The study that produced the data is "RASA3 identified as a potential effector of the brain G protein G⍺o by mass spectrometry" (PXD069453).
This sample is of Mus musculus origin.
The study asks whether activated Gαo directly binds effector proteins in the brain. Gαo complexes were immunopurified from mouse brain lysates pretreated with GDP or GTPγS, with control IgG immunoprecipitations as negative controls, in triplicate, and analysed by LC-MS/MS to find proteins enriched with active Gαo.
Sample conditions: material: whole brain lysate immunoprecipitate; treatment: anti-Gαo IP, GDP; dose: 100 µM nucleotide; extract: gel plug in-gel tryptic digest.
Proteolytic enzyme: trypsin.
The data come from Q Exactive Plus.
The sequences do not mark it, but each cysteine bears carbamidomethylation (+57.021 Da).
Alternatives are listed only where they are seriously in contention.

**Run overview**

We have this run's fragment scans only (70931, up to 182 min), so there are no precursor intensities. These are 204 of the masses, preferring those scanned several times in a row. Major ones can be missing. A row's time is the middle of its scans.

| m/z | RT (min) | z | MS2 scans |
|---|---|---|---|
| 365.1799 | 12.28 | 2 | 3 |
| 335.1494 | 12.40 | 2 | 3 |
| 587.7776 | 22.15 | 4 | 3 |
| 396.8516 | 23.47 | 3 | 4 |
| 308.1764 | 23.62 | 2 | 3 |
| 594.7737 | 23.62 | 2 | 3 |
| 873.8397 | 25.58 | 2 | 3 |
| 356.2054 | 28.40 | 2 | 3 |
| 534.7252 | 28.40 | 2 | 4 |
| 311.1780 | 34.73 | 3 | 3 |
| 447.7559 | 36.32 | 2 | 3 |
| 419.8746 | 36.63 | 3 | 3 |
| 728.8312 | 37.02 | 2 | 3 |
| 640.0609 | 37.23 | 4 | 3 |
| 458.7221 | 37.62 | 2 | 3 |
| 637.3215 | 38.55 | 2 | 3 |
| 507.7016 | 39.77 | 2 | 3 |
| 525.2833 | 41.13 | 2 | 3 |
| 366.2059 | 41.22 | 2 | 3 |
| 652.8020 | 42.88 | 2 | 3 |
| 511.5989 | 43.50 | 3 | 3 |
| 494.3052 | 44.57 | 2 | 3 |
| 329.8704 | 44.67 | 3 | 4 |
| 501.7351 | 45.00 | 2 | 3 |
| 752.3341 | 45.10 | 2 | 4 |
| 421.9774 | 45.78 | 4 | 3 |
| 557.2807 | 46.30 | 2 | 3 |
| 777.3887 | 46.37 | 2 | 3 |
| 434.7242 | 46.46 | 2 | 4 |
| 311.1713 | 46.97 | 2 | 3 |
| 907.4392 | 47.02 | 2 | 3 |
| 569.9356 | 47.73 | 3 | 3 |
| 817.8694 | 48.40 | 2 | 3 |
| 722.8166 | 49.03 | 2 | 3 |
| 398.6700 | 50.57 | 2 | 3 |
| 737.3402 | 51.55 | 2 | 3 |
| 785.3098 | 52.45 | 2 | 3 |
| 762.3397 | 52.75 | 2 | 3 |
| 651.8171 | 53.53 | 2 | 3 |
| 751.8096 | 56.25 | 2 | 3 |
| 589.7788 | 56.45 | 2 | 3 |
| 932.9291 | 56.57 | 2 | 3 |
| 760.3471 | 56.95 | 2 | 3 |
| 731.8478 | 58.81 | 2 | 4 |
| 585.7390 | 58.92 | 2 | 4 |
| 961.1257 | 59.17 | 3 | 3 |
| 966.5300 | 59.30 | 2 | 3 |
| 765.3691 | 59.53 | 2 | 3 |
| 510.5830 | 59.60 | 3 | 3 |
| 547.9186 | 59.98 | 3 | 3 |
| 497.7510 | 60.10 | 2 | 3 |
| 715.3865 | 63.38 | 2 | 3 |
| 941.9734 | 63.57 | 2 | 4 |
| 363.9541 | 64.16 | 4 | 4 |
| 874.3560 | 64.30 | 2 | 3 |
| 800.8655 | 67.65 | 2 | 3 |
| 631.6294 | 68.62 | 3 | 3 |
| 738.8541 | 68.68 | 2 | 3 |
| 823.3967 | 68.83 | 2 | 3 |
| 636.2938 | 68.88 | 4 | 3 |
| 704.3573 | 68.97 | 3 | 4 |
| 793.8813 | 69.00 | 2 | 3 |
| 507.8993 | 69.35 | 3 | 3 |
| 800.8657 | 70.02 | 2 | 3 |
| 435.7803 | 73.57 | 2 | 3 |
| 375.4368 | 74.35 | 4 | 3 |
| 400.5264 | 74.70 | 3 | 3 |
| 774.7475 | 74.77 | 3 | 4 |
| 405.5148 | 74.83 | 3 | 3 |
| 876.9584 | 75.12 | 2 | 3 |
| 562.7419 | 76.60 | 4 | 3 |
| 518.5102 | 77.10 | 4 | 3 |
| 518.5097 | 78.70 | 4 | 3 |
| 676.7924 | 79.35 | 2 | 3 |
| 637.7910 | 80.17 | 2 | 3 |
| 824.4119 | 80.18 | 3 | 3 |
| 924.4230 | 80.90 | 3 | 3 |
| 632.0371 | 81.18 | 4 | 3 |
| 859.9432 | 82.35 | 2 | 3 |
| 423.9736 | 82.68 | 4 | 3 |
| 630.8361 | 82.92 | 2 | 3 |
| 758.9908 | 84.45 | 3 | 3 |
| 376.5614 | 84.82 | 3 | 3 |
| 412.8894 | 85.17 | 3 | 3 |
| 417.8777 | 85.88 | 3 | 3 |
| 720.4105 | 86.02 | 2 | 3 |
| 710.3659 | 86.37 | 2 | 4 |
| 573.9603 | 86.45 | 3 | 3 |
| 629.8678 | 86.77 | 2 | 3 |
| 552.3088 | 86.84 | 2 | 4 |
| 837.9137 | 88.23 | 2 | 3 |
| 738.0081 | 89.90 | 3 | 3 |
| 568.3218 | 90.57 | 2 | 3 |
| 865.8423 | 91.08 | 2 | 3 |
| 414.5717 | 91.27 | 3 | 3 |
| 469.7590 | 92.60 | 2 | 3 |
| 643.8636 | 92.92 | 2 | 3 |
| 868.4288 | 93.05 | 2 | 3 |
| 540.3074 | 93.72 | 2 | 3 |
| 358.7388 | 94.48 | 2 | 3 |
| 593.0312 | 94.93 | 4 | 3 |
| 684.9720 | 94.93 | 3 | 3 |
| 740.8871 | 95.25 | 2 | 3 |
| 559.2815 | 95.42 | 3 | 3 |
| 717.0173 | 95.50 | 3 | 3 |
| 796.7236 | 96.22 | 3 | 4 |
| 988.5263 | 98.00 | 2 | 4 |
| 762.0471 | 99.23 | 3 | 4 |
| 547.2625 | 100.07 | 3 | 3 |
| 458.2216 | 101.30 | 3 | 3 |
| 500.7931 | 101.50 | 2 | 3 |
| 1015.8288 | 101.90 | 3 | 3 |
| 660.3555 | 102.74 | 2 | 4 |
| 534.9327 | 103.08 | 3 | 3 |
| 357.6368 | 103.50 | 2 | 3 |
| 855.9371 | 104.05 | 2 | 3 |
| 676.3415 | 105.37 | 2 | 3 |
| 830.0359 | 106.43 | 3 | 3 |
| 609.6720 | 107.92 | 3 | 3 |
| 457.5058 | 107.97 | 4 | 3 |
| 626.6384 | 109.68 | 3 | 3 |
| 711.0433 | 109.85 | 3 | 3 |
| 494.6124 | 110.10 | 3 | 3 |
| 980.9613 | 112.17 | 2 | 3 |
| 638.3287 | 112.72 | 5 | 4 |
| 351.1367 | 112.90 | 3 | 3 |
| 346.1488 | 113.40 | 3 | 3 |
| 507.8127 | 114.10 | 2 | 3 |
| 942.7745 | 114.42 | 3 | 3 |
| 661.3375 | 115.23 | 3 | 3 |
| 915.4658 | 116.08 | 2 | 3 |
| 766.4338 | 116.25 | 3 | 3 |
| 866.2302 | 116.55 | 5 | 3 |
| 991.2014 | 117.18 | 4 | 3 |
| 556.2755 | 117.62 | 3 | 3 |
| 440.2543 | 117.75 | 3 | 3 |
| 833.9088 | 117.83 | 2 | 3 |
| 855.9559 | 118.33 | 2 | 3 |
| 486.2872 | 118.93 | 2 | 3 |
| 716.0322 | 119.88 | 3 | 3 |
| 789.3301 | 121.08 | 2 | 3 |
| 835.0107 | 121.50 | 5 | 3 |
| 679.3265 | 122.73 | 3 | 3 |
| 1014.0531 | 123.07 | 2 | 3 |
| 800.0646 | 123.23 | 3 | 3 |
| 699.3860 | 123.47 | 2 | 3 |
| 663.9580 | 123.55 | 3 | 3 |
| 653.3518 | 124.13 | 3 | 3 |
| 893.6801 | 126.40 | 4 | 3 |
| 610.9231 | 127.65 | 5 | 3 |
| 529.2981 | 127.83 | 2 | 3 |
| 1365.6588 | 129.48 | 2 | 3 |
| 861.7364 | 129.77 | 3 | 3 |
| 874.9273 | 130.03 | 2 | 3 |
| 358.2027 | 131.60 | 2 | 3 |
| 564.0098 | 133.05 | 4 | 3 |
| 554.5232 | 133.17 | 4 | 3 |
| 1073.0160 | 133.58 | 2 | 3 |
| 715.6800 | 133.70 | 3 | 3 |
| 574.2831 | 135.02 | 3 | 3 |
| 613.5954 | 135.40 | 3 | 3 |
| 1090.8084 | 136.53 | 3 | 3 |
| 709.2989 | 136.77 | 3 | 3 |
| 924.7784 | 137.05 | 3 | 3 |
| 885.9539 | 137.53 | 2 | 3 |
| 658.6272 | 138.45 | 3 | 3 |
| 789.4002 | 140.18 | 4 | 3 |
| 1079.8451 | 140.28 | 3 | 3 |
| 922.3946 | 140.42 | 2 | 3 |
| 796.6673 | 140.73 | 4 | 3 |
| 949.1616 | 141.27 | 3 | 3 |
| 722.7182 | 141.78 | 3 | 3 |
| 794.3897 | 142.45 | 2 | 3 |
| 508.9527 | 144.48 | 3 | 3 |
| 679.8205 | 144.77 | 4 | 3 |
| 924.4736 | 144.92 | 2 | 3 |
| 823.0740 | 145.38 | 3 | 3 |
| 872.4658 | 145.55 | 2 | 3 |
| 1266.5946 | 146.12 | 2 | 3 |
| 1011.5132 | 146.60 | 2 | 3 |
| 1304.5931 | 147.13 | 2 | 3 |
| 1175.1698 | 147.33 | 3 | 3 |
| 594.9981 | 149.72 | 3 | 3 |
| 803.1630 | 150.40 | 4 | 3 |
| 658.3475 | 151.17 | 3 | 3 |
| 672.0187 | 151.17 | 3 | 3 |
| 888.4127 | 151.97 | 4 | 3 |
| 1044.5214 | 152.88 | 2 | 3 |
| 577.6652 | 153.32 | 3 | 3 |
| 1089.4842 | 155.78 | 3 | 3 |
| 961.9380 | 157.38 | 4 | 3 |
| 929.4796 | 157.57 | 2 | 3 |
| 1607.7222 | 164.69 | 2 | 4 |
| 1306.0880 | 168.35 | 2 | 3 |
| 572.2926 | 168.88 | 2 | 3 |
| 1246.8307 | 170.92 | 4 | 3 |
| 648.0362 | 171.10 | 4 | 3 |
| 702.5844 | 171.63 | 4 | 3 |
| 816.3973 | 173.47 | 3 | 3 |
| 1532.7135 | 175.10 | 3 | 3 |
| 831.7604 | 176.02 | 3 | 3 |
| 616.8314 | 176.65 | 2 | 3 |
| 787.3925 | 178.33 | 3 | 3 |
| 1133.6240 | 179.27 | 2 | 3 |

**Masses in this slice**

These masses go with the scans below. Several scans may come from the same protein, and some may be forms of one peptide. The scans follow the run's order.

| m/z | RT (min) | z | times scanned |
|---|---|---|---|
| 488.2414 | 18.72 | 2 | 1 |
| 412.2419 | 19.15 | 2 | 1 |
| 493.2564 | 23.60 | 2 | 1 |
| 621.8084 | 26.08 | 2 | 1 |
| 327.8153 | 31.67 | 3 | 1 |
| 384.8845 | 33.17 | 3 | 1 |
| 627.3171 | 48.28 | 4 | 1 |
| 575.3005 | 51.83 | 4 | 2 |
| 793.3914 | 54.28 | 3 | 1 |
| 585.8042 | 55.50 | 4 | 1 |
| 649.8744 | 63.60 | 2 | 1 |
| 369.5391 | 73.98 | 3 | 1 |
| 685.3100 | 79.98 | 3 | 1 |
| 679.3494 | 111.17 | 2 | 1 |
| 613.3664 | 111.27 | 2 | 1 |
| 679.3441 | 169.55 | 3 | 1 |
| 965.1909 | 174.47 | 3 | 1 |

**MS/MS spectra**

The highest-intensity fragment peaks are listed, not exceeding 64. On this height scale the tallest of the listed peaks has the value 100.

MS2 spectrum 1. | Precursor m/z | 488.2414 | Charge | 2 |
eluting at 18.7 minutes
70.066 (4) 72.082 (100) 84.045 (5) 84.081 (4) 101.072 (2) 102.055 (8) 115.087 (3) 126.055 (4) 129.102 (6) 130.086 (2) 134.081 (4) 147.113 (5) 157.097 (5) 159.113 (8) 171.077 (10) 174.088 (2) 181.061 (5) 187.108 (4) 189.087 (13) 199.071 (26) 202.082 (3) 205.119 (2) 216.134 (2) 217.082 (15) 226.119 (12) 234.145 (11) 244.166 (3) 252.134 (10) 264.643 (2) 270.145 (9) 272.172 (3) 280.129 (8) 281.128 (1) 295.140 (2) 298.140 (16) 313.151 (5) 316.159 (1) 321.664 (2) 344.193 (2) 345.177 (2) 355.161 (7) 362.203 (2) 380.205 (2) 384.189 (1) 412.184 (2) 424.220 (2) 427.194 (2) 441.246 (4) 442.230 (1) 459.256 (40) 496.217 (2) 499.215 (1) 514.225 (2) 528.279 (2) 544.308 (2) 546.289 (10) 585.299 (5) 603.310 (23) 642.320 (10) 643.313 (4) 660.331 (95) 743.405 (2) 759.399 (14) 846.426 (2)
Fragment annotation:
| m/z | ion |
|---|---|
| 147.113 | y1 +K |
| 234.145 | y2 +S |
| 362.203 | y3 +Q |
| 459.256 | y4 +P |
| 546.289 | y5 +S |
| 603.310 | y6 +G |
| 660.331 | y7 +G |
| 759.399 | y8 +V |
| 380.205 | y8++ |
| 846.426 | y9 +S |
| 217.082 | b2 +ES |
| 129.102 | y1-H2O |
| 130.086 | y1-NH3 |
| 216.134 | y2-H2O |
| 344.193 | y3-H2O |
| 345.177 | y3-NH3 |
| 441.246 | y4-H2O |
| 442.230 | y4-NH3 |
| 528.279 | y5-H2O |
| 264.643 | y5-H2O++ |
| 585.299 | y6-H2O |
| 642.320 | y7-H2O |
| 321.664 | y7-H2O++ |
| 199.071 | b2-H2O |
| 298.140 | b3-H2O |
| 355.161 | b4-H2O |
| 412.184 | b5-H2O |
| 499.215 | b6-H2O |
| 102.055 | a1 |
| 189.087 | a2 |
| 157.097 | internal VG |
| 159.113 | internal SV-CO |
| 187.108 | internal SV |
| 202.082 | internal GGS |
| 226.119 | internal PQ |
| 295.140 | internal SPQ-H2O |
| 313.151 | internal SPQ |
| 70.066 | P immonium |
| 72.082 | V immonium |
| 84.045 | E-H2O immonium |
| 84.081 | K-NH3 immonium |
| 101.072 | Q immonium |
Top hit: ESVGGSPQSK
Match probability: 99%
Protein: Dematin (Dmtn, Q9WV69)

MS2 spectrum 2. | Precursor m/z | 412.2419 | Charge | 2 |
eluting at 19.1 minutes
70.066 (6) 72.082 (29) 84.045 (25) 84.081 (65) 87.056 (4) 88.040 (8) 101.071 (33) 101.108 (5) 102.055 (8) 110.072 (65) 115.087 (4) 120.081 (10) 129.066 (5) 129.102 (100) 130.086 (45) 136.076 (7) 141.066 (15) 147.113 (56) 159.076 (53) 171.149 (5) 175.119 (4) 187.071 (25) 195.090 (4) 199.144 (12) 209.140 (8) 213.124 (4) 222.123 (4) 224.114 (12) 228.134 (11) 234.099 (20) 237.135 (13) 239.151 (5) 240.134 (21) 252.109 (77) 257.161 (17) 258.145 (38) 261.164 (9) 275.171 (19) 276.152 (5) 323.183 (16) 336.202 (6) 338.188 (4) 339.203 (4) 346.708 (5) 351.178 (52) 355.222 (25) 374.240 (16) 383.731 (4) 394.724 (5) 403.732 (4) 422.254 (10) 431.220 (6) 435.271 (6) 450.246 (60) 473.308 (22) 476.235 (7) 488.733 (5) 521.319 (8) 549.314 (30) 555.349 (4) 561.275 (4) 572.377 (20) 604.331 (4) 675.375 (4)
Fragment annotation:
| m/z | ion |
|---|---|
| 147.113 | y1 +K |
| 275.171 | y2 +Q |
| 374.240 | y3 +V |
| 473.308 | y4 +V |
| 572.377 | y5 +V |
| 355.222 | y6++ +H |
| 383.731 | y7++ +G |
| 252.109 | b3 +GGH |
| 351.178 | b4 +V |
| 450.246 | b5 +V |
| 549.314 | b6 +V |
| 129.102 | y1-H2O |
| 130.086 | y1-NH3 |
| 257.161 | y2-H2O |
| 258.145 | y2-NH3 |
| 555.349 | y5-NH3 |
| 346.708 | y6-NH3++ |
| 234.099 | b3-H2O |
| 87.056 | a2 |
| 224.114 | a3 |
| 323.183 | a4 |
| 422.254 | a5 |
| 521.319 | a6 |
| 403.732 | precursor-NH3++ |
| 171.149 | internal VV-CO |
| 199.144 | internal VV |
| 209.140 | internal HV-CO |
| 228.134 | internal VQ |
| 237.135 | internal HV |
| 336.202 | internal HVV |
| 435.271 | internal HVVV |
| 72.082 | V immonium |
| 84.045 | Q-NH3 immonium |
| 84.081 | K-NH3 immonium |
| 101.071 | Q immonium |
| 101.108 | K immonium |
| 110.072 | H immonium |
Top hit: GGHVVVQK
Match probability: 99%
Protein: Vesicular glutamate transporter 1 (Slc17a7, Q3TXX4)

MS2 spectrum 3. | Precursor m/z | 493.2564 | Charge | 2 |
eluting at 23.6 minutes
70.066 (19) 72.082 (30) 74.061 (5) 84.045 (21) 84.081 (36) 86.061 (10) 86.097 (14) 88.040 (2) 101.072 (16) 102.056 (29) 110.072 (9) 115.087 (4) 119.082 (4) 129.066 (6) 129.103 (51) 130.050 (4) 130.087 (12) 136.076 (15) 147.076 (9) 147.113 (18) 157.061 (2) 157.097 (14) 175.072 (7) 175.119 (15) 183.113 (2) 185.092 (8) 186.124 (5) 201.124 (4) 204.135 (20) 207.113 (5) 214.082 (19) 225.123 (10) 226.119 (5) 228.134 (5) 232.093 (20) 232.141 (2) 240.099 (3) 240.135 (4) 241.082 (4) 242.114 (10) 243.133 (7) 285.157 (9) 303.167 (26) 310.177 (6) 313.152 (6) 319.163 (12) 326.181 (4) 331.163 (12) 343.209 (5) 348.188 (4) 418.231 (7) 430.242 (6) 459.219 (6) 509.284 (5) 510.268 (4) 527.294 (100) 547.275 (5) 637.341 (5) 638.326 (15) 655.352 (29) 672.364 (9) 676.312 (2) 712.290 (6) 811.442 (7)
Fragment annotation:
| m/z | ion |
|---|---|
| 175.119 | y1 +R |
| 343.209 | y3 +PA |
| 430.242 | y4 +S |
| 527.294 | y5 +P |
| 655.352 | y6 +Q |
| 811.442 | y8 +GV |
| 175.072 | b2 +SS |
| 232.093 | b3 +G |
| 331.163 | b4 +V |
| 459.219 | b5 +Q |
| 326.181 | y3-NH3 |
| 509.284 | y5-H2O |
| 510.268 | y5-NH3 |
| 637.341 | y6-H2O |
| 638.326 | y6-NH3 |
| 157.061 | b2-H2O |
| 214.082 | b3-H2O |
| 313.152 | b4-H2O |
| 147.076 | a2 |
| 303.167 | a4 |
| 129.103 | internal GV-CO |
| 157.097 | internal GV |
| 185.092 | internal PS |
| 226.119 | internal QP |
| 228.134 | internal VQ |
| 285.157 | internal GVQ |
| 70.066 | P immonium |
| 72.082 | V immonium |
| 84.045 | Q-NH3 immonium |
| 101.072 | Q immonium |
Top hit: SSGVQPSPAR
Match probability: 99%
Protein: Disabled homolog 2-interacting protein (Dab2ip, Q3UHC7)

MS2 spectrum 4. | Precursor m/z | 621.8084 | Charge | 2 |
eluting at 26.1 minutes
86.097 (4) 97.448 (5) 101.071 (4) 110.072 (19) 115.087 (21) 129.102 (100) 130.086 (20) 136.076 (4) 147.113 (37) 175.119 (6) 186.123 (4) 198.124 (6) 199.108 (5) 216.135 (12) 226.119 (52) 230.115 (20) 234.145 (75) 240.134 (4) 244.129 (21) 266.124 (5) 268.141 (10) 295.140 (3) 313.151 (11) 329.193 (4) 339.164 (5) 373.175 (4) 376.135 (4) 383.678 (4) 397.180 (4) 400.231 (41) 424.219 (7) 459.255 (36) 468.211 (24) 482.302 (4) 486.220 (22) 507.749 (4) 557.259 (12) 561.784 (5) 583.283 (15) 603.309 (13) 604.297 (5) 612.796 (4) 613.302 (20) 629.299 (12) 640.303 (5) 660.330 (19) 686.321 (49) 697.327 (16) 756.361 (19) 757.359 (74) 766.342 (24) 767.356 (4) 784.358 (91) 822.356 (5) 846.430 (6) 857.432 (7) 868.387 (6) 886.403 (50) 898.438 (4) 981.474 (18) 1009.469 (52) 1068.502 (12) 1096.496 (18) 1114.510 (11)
Relative to scan 1, this peptide measures about 267.13 Da heavier. Recurring here: scan 1's y1, y2, y4, y6, y7 and y9.
Fragment annotation:
| m/z | ion |
|---|---|
| 147.113 | y1 +K |
| 234.145 | y2 +S |
| 459.255 | y4 +PQ |
| 603.309 | y6 +GS |
| 660.330 | y7 +G |
| 846.430 | y9 +SV |
| 268.141 | b2 +(pyro)-QR |
| 397.180 | b3 +E |
| 583.283 | b5 +SV |
| 640.303 | b6 +G |
| 697.327 | b7 +G |
| 784.358 | b8 +S |
| 1009.469 | b10 +PQ |
| 1096.496 | b11 +S |
| 129.102 | y1-H2O |
| 130.086 | y1-NH3 |
| 216.135 | y2-H2O |
| 766.342 | b8-H2O |
| 383.678 | b8-H2O++ |
| 756.361 | a8 |
| 981.474 | a10 |
| 1068.502 | a11 |
| 612.796 | precursor-H2O++ |
| 198.124 | internal PQ-CO |
| 226.119 | internal PQ |
| 244.129 | internal SVG |
| 295.140 | internal SPQ-H2O |
| 313.151 | internal SPQ |
| 101.071 | Q immonium |
Top hit: (pyro)-QRESVGGSPQSK
Match probability: 99%
Protein: Dematin (Dmtn, Q9WV69)

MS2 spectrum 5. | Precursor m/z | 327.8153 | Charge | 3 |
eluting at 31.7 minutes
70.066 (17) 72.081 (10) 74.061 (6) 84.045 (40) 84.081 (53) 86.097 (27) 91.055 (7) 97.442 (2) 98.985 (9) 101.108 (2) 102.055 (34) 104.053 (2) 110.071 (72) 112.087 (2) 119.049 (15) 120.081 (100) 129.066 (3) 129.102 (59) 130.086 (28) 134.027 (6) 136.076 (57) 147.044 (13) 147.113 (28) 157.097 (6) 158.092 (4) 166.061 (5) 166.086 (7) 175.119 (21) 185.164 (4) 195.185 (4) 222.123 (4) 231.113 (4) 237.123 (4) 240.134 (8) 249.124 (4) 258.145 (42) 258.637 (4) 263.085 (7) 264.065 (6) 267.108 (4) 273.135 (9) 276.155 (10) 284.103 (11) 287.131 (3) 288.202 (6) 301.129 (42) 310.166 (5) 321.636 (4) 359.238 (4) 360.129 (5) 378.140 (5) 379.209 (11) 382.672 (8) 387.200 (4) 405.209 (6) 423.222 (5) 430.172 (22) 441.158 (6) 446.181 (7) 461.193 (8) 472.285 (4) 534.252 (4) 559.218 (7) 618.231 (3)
Fragment annotation:
| m/z | ion |
|---|---|
| 147.113 | y1 +K |
| 74.061 | y1++ |
| 276.155 | y2 +E |
| 423.222 | y3 +F |
| 301.129 | b2 +YH |
| 430.172 | b3 +E |
| 559.218 | b4 +E |
| 129.102 | y1-H2O |
| 130.086 | y1-NH3 |
| 258.145 | y2-H2O |
| 405.209 | y3-H2O |
| 534.252 | y4-H2O |
| 273.135 | a2 |
| 267.108 | internal HE |
| 84.045 | E-H2O immonium |
| 84.081 | K-NH3 immonium |
| 101.108 | K immonium |
| 102.055 | E immonium |
| 110.071 | H immonium |
| 120.081 | F immonium |
| 136.076 | Y immonium |
Top hit: YHEEFEK
Match probability: 98%
Protein: LIM and SH3 domain protein 1 (Lasp1, Q61792)

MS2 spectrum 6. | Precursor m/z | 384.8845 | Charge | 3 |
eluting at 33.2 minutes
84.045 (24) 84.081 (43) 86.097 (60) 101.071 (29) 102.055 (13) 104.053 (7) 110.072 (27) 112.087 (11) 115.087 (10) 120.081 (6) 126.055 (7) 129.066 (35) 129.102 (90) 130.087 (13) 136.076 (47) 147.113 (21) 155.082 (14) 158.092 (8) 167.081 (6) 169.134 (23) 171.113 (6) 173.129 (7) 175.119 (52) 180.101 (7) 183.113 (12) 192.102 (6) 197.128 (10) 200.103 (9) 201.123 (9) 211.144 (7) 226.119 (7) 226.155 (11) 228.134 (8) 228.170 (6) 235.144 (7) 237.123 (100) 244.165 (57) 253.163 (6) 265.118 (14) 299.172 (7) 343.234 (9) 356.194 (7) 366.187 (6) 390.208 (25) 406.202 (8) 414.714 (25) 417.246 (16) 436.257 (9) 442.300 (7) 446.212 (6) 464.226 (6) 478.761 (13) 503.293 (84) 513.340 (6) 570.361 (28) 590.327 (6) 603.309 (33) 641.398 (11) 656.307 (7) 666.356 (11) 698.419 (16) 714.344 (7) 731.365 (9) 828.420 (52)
Fragment annotation:
| m/z | ion |
|---|---|
| 175.119 | y1 +R |
| 417.246 | y3 +LE |
| 603.309 | y5 +GE |
| 731.365 | y6 +Q |
| 366.187 | y6++ |
| 828.420 | y7 +P |
| 414.714 | y7++ |
| 478.761 | y8++ +K |
| 197.128 | b2 +PV |
| 158.092 | y1-NH3 |
| 714.344 | y6-NH3 |
| 406.202 | y7-NH3++ |
| 590.327 | b6-NH3 |
| 169.134 | a2 |
| 84.045 | E-H2O immonium |
| 84.081 | K-NH3 immonium |
| 86.097 | L/I immonium |
| 101.071 | Q immonium |
| 102.055 | E immonium |
| 112.087 | R-NH3 immonium |
Top hit: PVKPQGELER
Match probability: 99%
Protein: Myosin-10 (Myh10, Q5SV64)

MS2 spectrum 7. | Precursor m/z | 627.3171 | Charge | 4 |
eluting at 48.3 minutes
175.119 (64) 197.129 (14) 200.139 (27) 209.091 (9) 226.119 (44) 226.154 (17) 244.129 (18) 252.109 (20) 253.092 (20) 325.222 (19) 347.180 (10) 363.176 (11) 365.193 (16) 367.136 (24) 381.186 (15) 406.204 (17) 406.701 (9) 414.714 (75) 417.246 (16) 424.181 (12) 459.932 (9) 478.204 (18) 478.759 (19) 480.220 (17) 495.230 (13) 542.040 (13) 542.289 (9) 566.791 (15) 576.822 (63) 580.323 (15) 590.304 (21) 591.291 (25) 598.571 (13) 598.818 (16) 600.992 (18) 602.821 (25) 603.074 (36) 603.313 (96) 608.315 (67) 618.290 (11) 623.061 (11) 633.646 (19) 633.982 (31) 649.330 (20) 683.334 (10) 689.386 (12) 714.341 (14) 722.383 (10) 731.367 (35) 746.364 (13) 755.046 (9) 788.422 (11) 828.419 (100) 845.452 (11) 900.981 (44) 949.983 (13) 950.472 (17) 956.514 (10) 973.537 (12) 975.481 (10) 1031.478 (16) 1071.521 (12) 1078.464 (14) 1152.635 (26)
Compared with scan 6, this peptide measures about 1353.61 Da heavier. The peaks in common include scan 6's y1, y3, y5, y6, y7, y7++ and y8++.
Fragment annotation:
| m/z | ion |
|---|---|
| 175.119 | y1 +R |
| 417.246 | y3 +LE |
| 603.313 | y5 +GE |
| 731.367 | y6 +Q |
| 828.419 | y7 +P |
| 414.714 | y7++ |
| 956.514 | y8 +K |
| 478.759 | y8++ |
| 1152.635 | y10 +PV |
| 576.822 | y10++ |
| 459.932 | y12+++ +PK |
| 633.646 | y16+++ |
| 755.046 | y19+++ +HNI |
| 244.129 | b2 +KD |
| 381.186 | b3 +H |
| 495.230 | b4 +N |
| 608.315 | b5 +I |
| 714.341 | y6-NH3 |
| 406.204 | y7-NH3++ |
| 788.422 | y14-H3PO4++ |
| 900.981 | y16-H3PO4++ |
| 226.119 | b2-H2O |
| 363.176 | b3-H2O |
| 478.204 | b4-NH3 |
| 590.304 | b5-H2O |
| 591.291 | b5-NH3 |
| 580.323 | a5 |
| 602.821 | precursor-H3PO4++++ |
| 623.061 | precursor-NH3++++ |
| 197.129 | internal PV |
| 226.154 | internal PK |
| 252.109 | internal HN |
| 253.092 | internal DH |
| 325.222 | internal KPV |
| 365.193 | internal HNI |
| 367.136 | internal DHN |
| 480.220 | internal DHNI |
| 603.074 | precursor-H3PO4++++ isotope |
| 633.982 | y16+++ isotope |
Top hit: KDHNIPQES(ph)PKPVKPQGELER
Match probability: 95%
Protein: Myosin-10 (Myh10, Q5SV64)

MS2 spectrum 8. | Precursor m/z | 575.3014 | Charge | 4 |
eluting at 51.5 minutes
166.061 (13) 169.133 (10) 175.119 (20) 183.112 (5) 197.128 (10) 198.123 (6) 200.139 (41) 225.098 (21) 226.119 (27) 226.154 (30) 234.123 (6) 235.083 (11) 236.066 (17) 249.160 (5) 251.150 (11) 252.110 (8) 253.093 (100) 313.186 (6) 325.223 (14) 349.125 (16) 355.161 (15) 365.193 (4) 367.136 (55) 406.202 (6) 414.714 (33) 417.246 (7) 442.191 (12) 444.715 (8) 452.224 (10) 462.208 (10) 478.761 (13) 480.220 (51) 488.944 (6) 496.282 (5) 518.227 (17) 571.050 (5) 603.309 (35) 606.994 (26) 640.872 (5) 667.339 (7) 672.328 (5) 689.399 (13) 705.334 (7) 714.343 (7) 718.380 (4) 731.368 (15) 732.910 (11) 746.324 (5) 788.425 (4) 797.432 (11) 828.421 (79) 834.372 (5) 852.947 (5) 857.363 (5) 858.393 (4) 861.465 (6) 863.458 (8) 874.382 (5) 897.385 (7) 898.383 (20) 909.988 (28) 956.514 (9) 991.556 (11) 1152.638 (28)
Against scan 6, the neutral mass is about 1145.54 Da heavier. The peaks in common include scan 6's y1, y3, y5, y6, y7, y7++ and y8++.
Fragment annotation:
| m/z | ion |
|---|---|
| 175.119 | y1 +R |
| 417.246 | y3 +LE |
| 603.309 | y5 +GE |
| 731.368 | y6 +Q |
| 828.421 | y7 +P |
| 414.714 | y7++ |
| 956.514 | y8 +K |
| 478.761 | y8++ |
| 1152.638 | y10 +PV |
| 640.872 | y11++ +K |
| 689.399 | y12++ +P |
| 732.910 | y13++ +S |
| 488.944 | y13+++ |
| 797.432 | y14++ +E |
| 861.465 | y15++ +Q |
| 909.988 | y16++ +P |
| 606.994 | y16+++ |
| 253.093 | b2 +DH |
| 367.136 | b3 +N |
| 480.220 | b4 +I |
| 705.334 | b6 +PQ |
| 834.372 | b7 +E |
| 714.343 | y6-NH3 |
| 406.202 | y7-NH3++ |
| 788.425 | y14-H2O++ |
| 852.947 | y15-NH3++ |
| 235.083 | b2-H2O |
| 349.125 | b3-H2O |
| 462.208 | b4-H2O |
| 225.098 | a2 |
| 452.224 | a4 |
| 571.050 | precursor-NH3++++ |
| 169.133 | internal PV-CO |
| 197.128 | internal PV |
| 198.123 | internal PQ-CO |
| 226.119 | internal PQ |
| 226.154 | internal PK |
| 252.110 | internal HN |
| 313.186 | internal SPK |
| 325.223 | internal KPV |
| 355.161 | internal PQE |
| 365.193 | internal HNI |
| 442.191 | internal PQES |
| 667.339 | internal PQESPK |
Top hit: DHNIPQESPKPVKPQGELER
Match probability: 99%
Protein: Myosin-10 (Myh10, Q5SV64)

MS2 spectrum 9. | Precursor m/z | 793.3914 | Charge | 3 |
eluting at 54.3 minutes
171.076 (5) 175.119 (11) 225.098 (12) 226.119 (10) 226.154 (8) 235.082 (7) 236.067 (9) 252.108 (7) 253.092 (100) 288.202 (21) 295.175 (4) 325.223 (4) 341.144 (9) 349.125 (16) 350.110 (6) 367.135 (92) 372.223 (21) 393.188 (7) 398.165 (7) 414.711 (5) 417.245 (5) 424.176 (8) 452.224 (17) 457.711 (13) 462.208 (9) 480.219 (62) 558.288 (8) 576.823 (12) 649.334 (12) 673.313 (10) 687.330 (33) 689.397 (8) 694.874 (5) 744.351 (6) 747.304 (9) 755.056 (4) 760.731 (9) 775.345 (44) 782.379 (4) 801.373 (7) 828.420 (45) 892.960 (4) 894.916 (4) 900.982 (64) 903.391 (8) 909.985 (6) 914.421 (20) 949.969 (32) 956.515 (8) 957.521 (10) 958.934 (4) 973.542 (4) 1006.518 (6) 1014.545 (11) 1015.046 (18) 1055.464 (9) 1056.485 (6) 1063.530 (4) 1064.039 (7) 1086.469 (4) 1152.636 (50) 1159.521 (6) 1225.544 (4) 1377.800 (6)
Relative to scan 8, the neutral mass is about 79.98 Da heavier. Shared peaks include that scan's b4, y1, y3, y7, y7++, y8, y10 and y12++. Shifted by that mass, divided by the ion's charge: scan 8's y16++ to 949.969.
Fragment annotation:
| m/z | ion |
|---|---|
| 175.119 | y1 +R |
| 417.245 | y3 +LE |
| 828.420 | y7 |
| 414.711 | y7++ |
| 956.515 | y8 +K |
| 1152.636 | y10 +PV |
| 576.823 | y10++ |
| 689.397 | y12++ +PK |
| 949.969 | y16++ |
| 1006.518 | y17++ +I |
| 1063.530 | y18++ +N |
| 253.092 | b2 +DH |
| 367.135 | b3 +N |
| 480.219 | b4 +I |
| 900.982 | y16-H3PO4++ |
| 957.521 | y17-H3PO4++ |
| 1014.545 | y18-H3PO4++ |
| 235.082 | b2-H2O |
| 349.125 | b3-H2O |
| 350.110 | b3-NH3 |
| 462.208 | b4-H2O |
| 903.391 | b8-H3PO4 |
| 225.098 | a2 |
| 452.224 | a4 |
| 760.731 | precursor-H3PO4+++ |
| 226.119 | internal PQ |
| 226.154 | internal PK |
| 252.108 | internal HN |
| 325.223 | internal KPV |
| 747.304 | internal PQES(ph)PK |
| 1015.046 | y18-H3PO4++ isotope |
| 1064.039 | y18++ isotope |
Top hit: DHNIPQES(ph)PKPVKPQGELER
Match probability: 85%
Protein: Myosin-10 (Myh10, Q5SV64)

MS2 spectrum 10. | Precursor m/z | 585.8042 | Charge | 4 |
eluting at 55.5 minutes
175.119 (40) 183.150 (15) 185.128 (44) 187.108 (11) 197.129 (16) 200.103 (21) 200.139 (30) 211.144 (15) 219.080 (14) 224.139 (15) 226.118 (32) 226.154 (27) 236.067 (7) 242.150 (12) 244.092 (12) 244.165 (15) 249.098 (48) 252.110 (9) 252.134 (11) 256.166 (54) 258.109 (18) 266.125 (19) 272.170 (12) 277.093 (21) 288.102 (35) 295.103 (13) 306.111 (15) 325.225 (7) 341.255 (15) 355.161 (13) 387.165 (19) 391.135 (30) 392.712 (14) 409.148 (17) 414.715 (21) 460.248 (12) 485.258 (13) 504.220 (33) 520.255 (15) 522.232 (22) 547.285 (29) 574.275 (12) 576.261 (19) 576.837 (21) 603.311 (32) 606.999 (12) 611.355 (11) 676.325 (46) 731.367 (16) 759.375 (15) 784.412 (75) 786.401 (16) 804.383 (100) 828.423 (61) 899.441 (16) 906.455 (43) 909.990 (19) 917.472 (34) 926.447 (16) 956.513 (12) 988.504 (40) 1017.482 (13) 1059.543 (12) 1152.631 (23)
Fragment annotation:
| m/z | ion |
|---|---|
| 175.119 | y1 +R |
| 603.311 | y5 |
| 731.367 | y6 +Q |
| 828.423 | y7 +P |
| 414.715 | y7++ |
| 956.513 | y8 +K |
| 1152.631 | y10 +PV |
| 909.990 | y16++ |
| 606.999 | y16+++ |
| 295.103 | b2 +(ac)-DH |
| 409.148 | b3 +N |
| 522.232 | b4 +I |
| 277.093 | b2-H2O |
| 391.135 | b3-H2O |
| 504.220 | b4-H2O |
| 325.225 | internal KPV |
| 355.161 | internal PQE |
Top hit: (ac)-DHNIPQESPKPVKPQGELER
Match probability: 35%
Protein: Myosin-10 (Myh10, Q5SV64), if the peptide is right

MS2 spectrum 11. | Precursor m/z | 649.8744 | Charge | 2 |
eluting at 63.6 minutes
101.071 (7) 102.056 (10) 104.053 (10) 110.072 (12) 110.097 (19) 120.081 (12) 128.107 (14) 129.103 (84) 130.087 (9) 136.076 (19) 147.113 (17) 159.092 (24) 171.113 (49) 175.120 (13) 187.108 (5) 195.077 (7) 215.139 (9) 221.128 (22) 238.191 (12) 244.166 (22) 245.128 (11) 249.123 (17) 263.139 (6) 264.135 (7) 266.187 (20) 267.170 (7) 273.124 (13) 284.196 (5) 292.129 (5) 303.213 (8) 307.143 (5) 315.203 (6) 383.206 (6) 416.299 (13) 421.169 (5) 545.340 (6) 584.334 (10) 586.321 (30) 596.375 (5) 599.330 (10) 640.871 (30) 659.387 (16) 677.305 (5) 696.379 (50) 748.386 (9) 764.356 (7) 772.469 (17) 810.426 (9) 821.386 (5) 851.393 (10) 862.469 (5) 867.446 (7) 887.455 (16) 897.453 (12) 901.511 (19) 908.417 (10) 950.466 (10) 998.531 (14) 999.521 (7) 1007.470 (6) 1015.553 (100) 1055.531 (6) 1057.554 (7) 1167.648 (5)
Fragment annotation:
| m/z | ion |
|---|---|
| 175.120 | y1 +R |
| 416.299 | y3 +KL |
| 659.387 | y5 +QD |
| 772.469 | y6 +L |
| 101.071 | a1 |
| 640.871 | precursor-H2O++ |
Top hit: QDLAVLQDKLR
Match probability: 70%
Protein: a variant or close relative of Disabled homolog 2-interacting protein (Dab2ip, Q3UHC7), if the peptide is right

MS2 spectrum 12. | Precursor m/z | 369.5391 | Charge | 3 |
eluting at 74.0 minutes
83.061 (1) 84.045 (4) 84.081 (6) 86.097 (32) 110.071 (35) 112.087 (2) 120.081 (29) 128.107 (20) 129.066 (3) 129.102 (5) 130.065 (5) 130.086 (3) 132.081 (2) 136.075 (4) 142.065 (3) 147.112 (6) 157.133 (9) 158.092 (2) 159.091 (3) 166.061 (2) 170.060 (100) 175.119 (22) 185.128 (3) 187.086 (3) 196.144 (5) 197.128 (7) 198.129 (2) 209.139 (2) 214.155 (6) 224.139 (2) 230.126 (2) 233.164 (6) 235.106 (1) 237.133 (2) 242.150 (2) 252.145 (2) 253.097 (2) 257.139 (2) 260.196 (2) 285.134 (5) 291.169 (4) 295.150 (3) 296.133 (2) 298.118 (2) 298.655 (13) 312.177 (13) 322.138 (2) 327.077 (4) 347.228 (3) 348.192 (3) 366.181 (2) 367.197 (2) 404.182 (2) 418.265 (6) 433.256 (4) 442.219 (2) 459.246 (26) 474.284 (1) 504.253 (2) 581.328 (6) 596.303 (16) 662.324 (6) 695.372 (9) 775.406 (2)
Fragment annotation:
| m/z | ion |
|---|---|
| 147.112 | y1 +K |
| 367.197 | y3 +YG |
| 504.253 | y4 +H |
| 662.324 | y6 +GT |
| 775.406 | y7 +L |
| 129.102 | y1-H2O |
| 130.086 | y1-NH3 |
| 233.164 | a2 |
| 242.150 | internal ALG |
| 296.133 | internal GTH |
| 84.081 | K-NH3 immonium |
| 86.097 | L/I immonium |
| 110.071 | H immonium |
| 120.081 | F immonium |
| 136.075 | Y immonium |
Top hit: FLALGTHYGK
Match probability: 99%
Protein: Vacuolar protein sorting-associated protein 41 homolog (Vps41, Q5KU39)

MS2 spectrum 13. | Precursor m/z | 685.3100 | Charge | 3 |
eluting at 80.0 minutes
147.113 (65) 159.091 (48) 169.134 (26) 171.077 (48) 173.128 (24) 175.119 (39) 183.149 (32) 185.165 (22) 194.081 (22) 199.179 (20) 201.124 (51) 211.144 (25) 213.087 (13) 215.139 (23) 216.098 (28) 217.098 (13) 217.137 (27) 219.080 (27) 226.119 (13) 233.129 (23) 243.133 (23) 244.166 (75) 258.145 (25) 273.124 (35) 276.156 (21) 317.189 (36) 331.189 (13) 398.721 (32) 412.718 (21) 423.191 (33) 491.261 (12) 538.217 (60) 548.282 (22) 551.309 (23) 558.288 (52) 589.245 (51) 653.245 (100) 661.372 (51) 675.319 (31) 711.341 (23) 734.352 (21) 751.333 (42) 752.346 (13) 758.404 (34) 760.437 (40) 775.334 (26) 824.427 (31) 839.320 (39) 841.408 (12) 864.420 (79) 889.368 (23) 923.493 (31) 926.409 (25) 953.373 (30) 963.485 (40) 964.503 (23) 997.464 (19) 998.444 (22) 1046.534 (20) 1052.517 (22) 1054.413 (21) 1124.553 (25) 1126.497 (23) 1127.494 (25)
Fragment annotation:
| m/z | ion |
|---|---|
| 147.113 | y1 +K |
| 244.166 | y4++ +VLQ |
| 775.334 | b7 |
| 258.145 | y2-NH3 |
| 217.137 | a2 |
Top hit: LMDGQETEDSDSQEVLQK isolated at M+2
Match probability: 35%
Protein: U3 small nucleolar RNA-associated protein 14 homolog B (Utp14b, Q6EJB6), if the peptide is right

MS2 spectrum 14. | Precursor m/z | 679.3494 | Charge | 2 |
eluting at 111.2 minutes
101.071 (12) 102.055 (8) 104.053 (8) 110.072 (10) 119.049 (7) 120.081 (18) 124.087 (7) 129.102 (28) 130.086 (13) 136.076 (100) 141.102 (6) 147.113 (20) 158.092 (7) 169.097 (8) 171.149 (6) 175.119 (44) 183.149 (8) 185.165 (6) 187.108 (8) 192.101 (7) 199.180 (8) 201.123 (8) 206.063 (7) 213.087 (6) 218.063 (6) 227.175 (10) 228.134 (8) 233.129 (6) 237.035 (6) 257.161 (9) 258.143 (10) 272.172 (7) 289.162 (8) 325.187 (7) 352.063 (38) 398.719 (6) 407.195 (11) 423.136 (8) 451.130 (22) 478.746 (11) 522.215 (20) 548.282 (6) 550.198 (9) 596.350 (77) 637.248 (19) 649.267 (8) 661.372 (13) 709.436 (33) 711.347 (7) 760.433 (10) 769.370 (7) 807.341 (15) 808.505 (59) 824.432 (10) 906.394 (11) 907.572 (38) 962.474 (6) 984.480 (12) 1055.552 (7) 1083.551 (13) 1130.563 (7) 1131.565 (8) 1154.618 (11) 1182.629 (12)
Fragment annotation:
| m/z | ion |
|---|---|
| 147.113 | y1 +K |
| 962.474 | y8 |
| 1130.563 | y10 +PA |
| 228.134 | b2 +IN |
| 325.187 | b3 +P |
| 129.102 | y1-H2O |
| 130.086 | y1-NH3 |
| 104.053 | M immonium |
| 110.072 | H immonium |
| 120.081 | F immonium |
| 1131.565 | y10 isotope |
Top hit: INPASMFDVHVK
Match probability: 90%
Protein: Glycogen phosphorylase, brain form (Pygb, Q8CI94)

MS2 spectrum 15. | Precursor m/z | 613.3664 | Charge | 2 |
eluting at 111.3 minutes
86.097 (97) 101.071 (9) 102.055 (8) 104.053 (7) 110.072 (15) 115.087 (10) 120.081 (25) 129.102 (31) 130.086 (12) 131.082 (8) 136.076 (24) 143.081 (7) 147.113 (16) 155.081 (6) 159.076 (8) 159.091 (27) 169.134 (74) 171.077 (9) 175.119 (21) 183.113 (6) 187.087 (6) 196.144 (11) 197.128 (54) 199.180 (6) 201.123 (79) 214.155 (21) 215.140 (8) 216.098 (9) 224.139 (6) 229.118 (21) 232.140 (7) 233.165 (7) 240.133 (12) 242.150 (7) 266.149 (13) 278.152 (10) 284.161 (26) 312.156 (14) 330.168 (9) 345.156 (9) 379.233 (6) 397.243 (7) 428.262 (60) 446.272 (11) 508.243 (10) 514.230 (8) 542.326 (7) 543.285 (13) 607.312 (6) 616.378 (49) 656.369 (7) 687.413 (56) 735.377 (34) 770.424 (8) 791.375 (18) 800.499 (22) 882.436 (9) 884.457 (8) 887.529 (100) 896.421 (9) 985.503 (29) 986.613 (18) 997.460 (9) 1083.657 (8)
Fragment annotation:
| m/z | ion |
|---|---|
| 175.119 | y1 +R |
| 446.272 | y4 +ATV |
| 616.378 | y6 +GL |
| 687.413 | y7 +A |
| 800.499 | y8 +L |
| 887.529 | y9 +S |
| 1083.657 | y11 +PV |
| 542.326 | y11++ |
| 143.081 | b2 +AA |
| 240.133 | b3 +P |
| 428.262 | y4-H2O |
| 115.087 | a2 |
| 242.150 | internal LAG |
| 266.149 | internal PVS-H2O |
| 284.161 | internal PVS |
| 397.243 | internal PVSL |
| 86.097 | L/I immonium |
Top hit: AAPVSLAGLATVR
Match probability: 99%
Protein: Disabled homolog 2-interacting protein (Dab2ip, Q3UHC7)

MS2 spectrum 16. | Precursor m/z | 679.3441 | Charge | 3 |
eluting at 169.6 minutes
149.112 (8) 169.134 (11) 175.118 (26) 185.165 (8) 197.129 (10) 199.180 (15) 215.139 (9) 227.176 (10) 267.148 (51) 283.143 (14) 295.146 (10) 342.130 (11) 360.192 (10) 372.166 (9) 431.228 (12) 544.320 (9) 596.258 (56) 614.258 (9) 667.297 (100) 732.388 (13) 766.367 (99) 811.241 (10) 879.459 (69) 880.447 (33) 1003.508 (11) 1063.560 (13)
Fragment annotation:
| m/z | ion |
|---|---|
| 175.118 | y1 +R |
| 596.258 | y4 +NFC |
| 667.297 | y5 +A |
| 766.367 | y6 +V |
| 879.459 | y7 +I |
| 1063.560 | y9 +AI |
| 295.146 | b2 +FF |
| 614.258 | b5 +TSM |
| 267.148 | a2 |
| 169.134 | internal PV-CO |
| 197.129 | internal PV |
| 199.180 | internal II-CO |
| 227.176 | internal II |
| 360.192 | internal PVY |
| 431.228 | internal PVYA |
Top hit: FFTSMPVYAIIVANFCR
Match probability: 99%
Protein: Vesicular glutamate transporter 1 (Slc17a7, Q3TXX4) (or a close relative)

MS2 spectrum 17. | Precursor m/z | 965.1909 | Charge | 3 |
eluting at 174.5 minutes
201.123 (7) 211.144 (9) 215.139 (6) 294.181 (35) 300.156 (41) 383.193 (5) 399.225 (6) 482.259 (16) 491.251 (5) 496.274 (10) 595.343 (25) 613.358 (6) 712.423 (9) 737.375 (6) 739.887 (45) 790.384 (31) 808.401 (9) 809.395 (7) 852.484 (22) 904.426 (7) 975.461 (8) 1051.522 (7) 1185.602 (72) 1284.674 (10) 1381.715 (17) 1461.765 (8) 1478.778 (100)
Fragment annotation:
| m/z | ion |
|---|---|
| 790.384 | y6 |
| 904.426 | y7 +N |
| 975.461 | y8 +A |
| 1185.602 | y10 +PL |
| 1284.674 | y11 +V |
| 1381.715 | y12 +P |
| 1478.778 | y13 +P |
| 739.887 | y13++ |
| 300.156 | b3 +DAI |
| 399.225 | b4 +V |
| 613.358 | b6 +TI |
| 712.423 | b7 +V |
| 1461.765 | y13-NH3 |
| 482.259 | b5-H2O |
| 595.343 | b6-H2O |
| 852.484 | b9-H2O |
| 201.123 | internal VT |
| 211.144 | internal IP |
| 215.139 | internal TI |
| 294.181 | internal PPV |
Top hit: DAIVTIVSAMSTIIPPVPLANPENQFR
Match probability: 90%
Protein: Guanine nucleotide-binding protein G(olf) subunit alpha (Gnal, Q8CGK7)

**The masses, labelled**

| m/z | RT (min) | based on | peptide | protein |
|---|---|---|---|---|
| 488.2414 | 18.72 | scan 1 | ESVGGSPQSK | Dmtn |
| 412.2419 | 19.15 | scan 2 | GGHVVVQK | Slc17a7 |
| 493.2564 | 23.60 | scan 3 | SSGVQPSPAR | Dab2ip |
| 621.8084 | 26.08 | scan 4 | (pyro)-QRESVGGSPQSK | Dmtn |
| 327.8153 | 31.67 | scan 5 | YHEEFEK | Lasp1 |
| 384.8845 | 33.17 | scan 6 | PVKPQGELER | Myh10 |
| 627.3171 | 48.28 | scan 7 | KDHNIPQES(ph)PKPVKPQGELER | Myh10 |
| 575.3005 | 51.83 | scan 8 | DHNIPQESPKPVKPQGELER | Myh10 |
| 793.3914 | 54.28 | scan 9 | DHNIPQES(ph)PKPVKPQGELER | Myh10 |
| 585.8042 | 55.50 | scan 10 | (ac)-DHNIPQESPKPVKPQGELER (only a guess) | Myh10, if the peptide is right |
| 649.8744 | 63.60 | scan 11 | QDLAVLQDKLR (uncertain) | a variant or close relative of Dab2ip, if the peptide is right |
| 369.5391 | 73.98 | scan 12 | FLALGTHYGK | Vps41 |
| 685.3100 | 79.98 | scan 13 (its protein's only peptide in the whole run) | LMDGQETEDSDSQEVLQK isolated at M+2 (only a guess) | Utp14b, if the peptide is right (rests on one peptide) |
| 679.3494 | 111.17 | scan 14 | INPASMFDVHVK | Pygb |
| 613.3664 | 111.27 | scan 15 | AAPVSLAGLATVR | Dab2ip |
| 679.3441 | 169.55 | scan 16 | FFTSMPVYAIIVANFCR | Slc17a7 (or a close relative) |
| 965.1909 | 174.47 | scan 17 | DAIVTIVSAMSTIIPPVPLANPENQFR | Gnal |

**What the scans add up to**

- Scans 1 and 4: 2 peptides of Dematin (Dmtn, Q9WV69). These scans cover residues 149-160 of its 405 residues.
- Scans 2 and 16: 2 peptides of Vesicular glutamate transporter 1 (Slc17a7, Q3TXX4). These scans cover residues 99-106 and 298-314 of its 560 residues. 1 of the peptides could also come from a close relative.
- Scans 3 and 15: 2 peptides of Disabled homolog 2-interacting protein (Dab2ip, Q3UHC7). These scans cover residues 716-725 and 789-801 of its 1189 residues. Scan 11 may belong here too.
- Scans 6, 7, 8 and 9: 3 peptides of Myosin-10 (Myh10, Q5SV64). These scans cover residues 206-226 of its 2007 residues. Scan 10 may belong here too.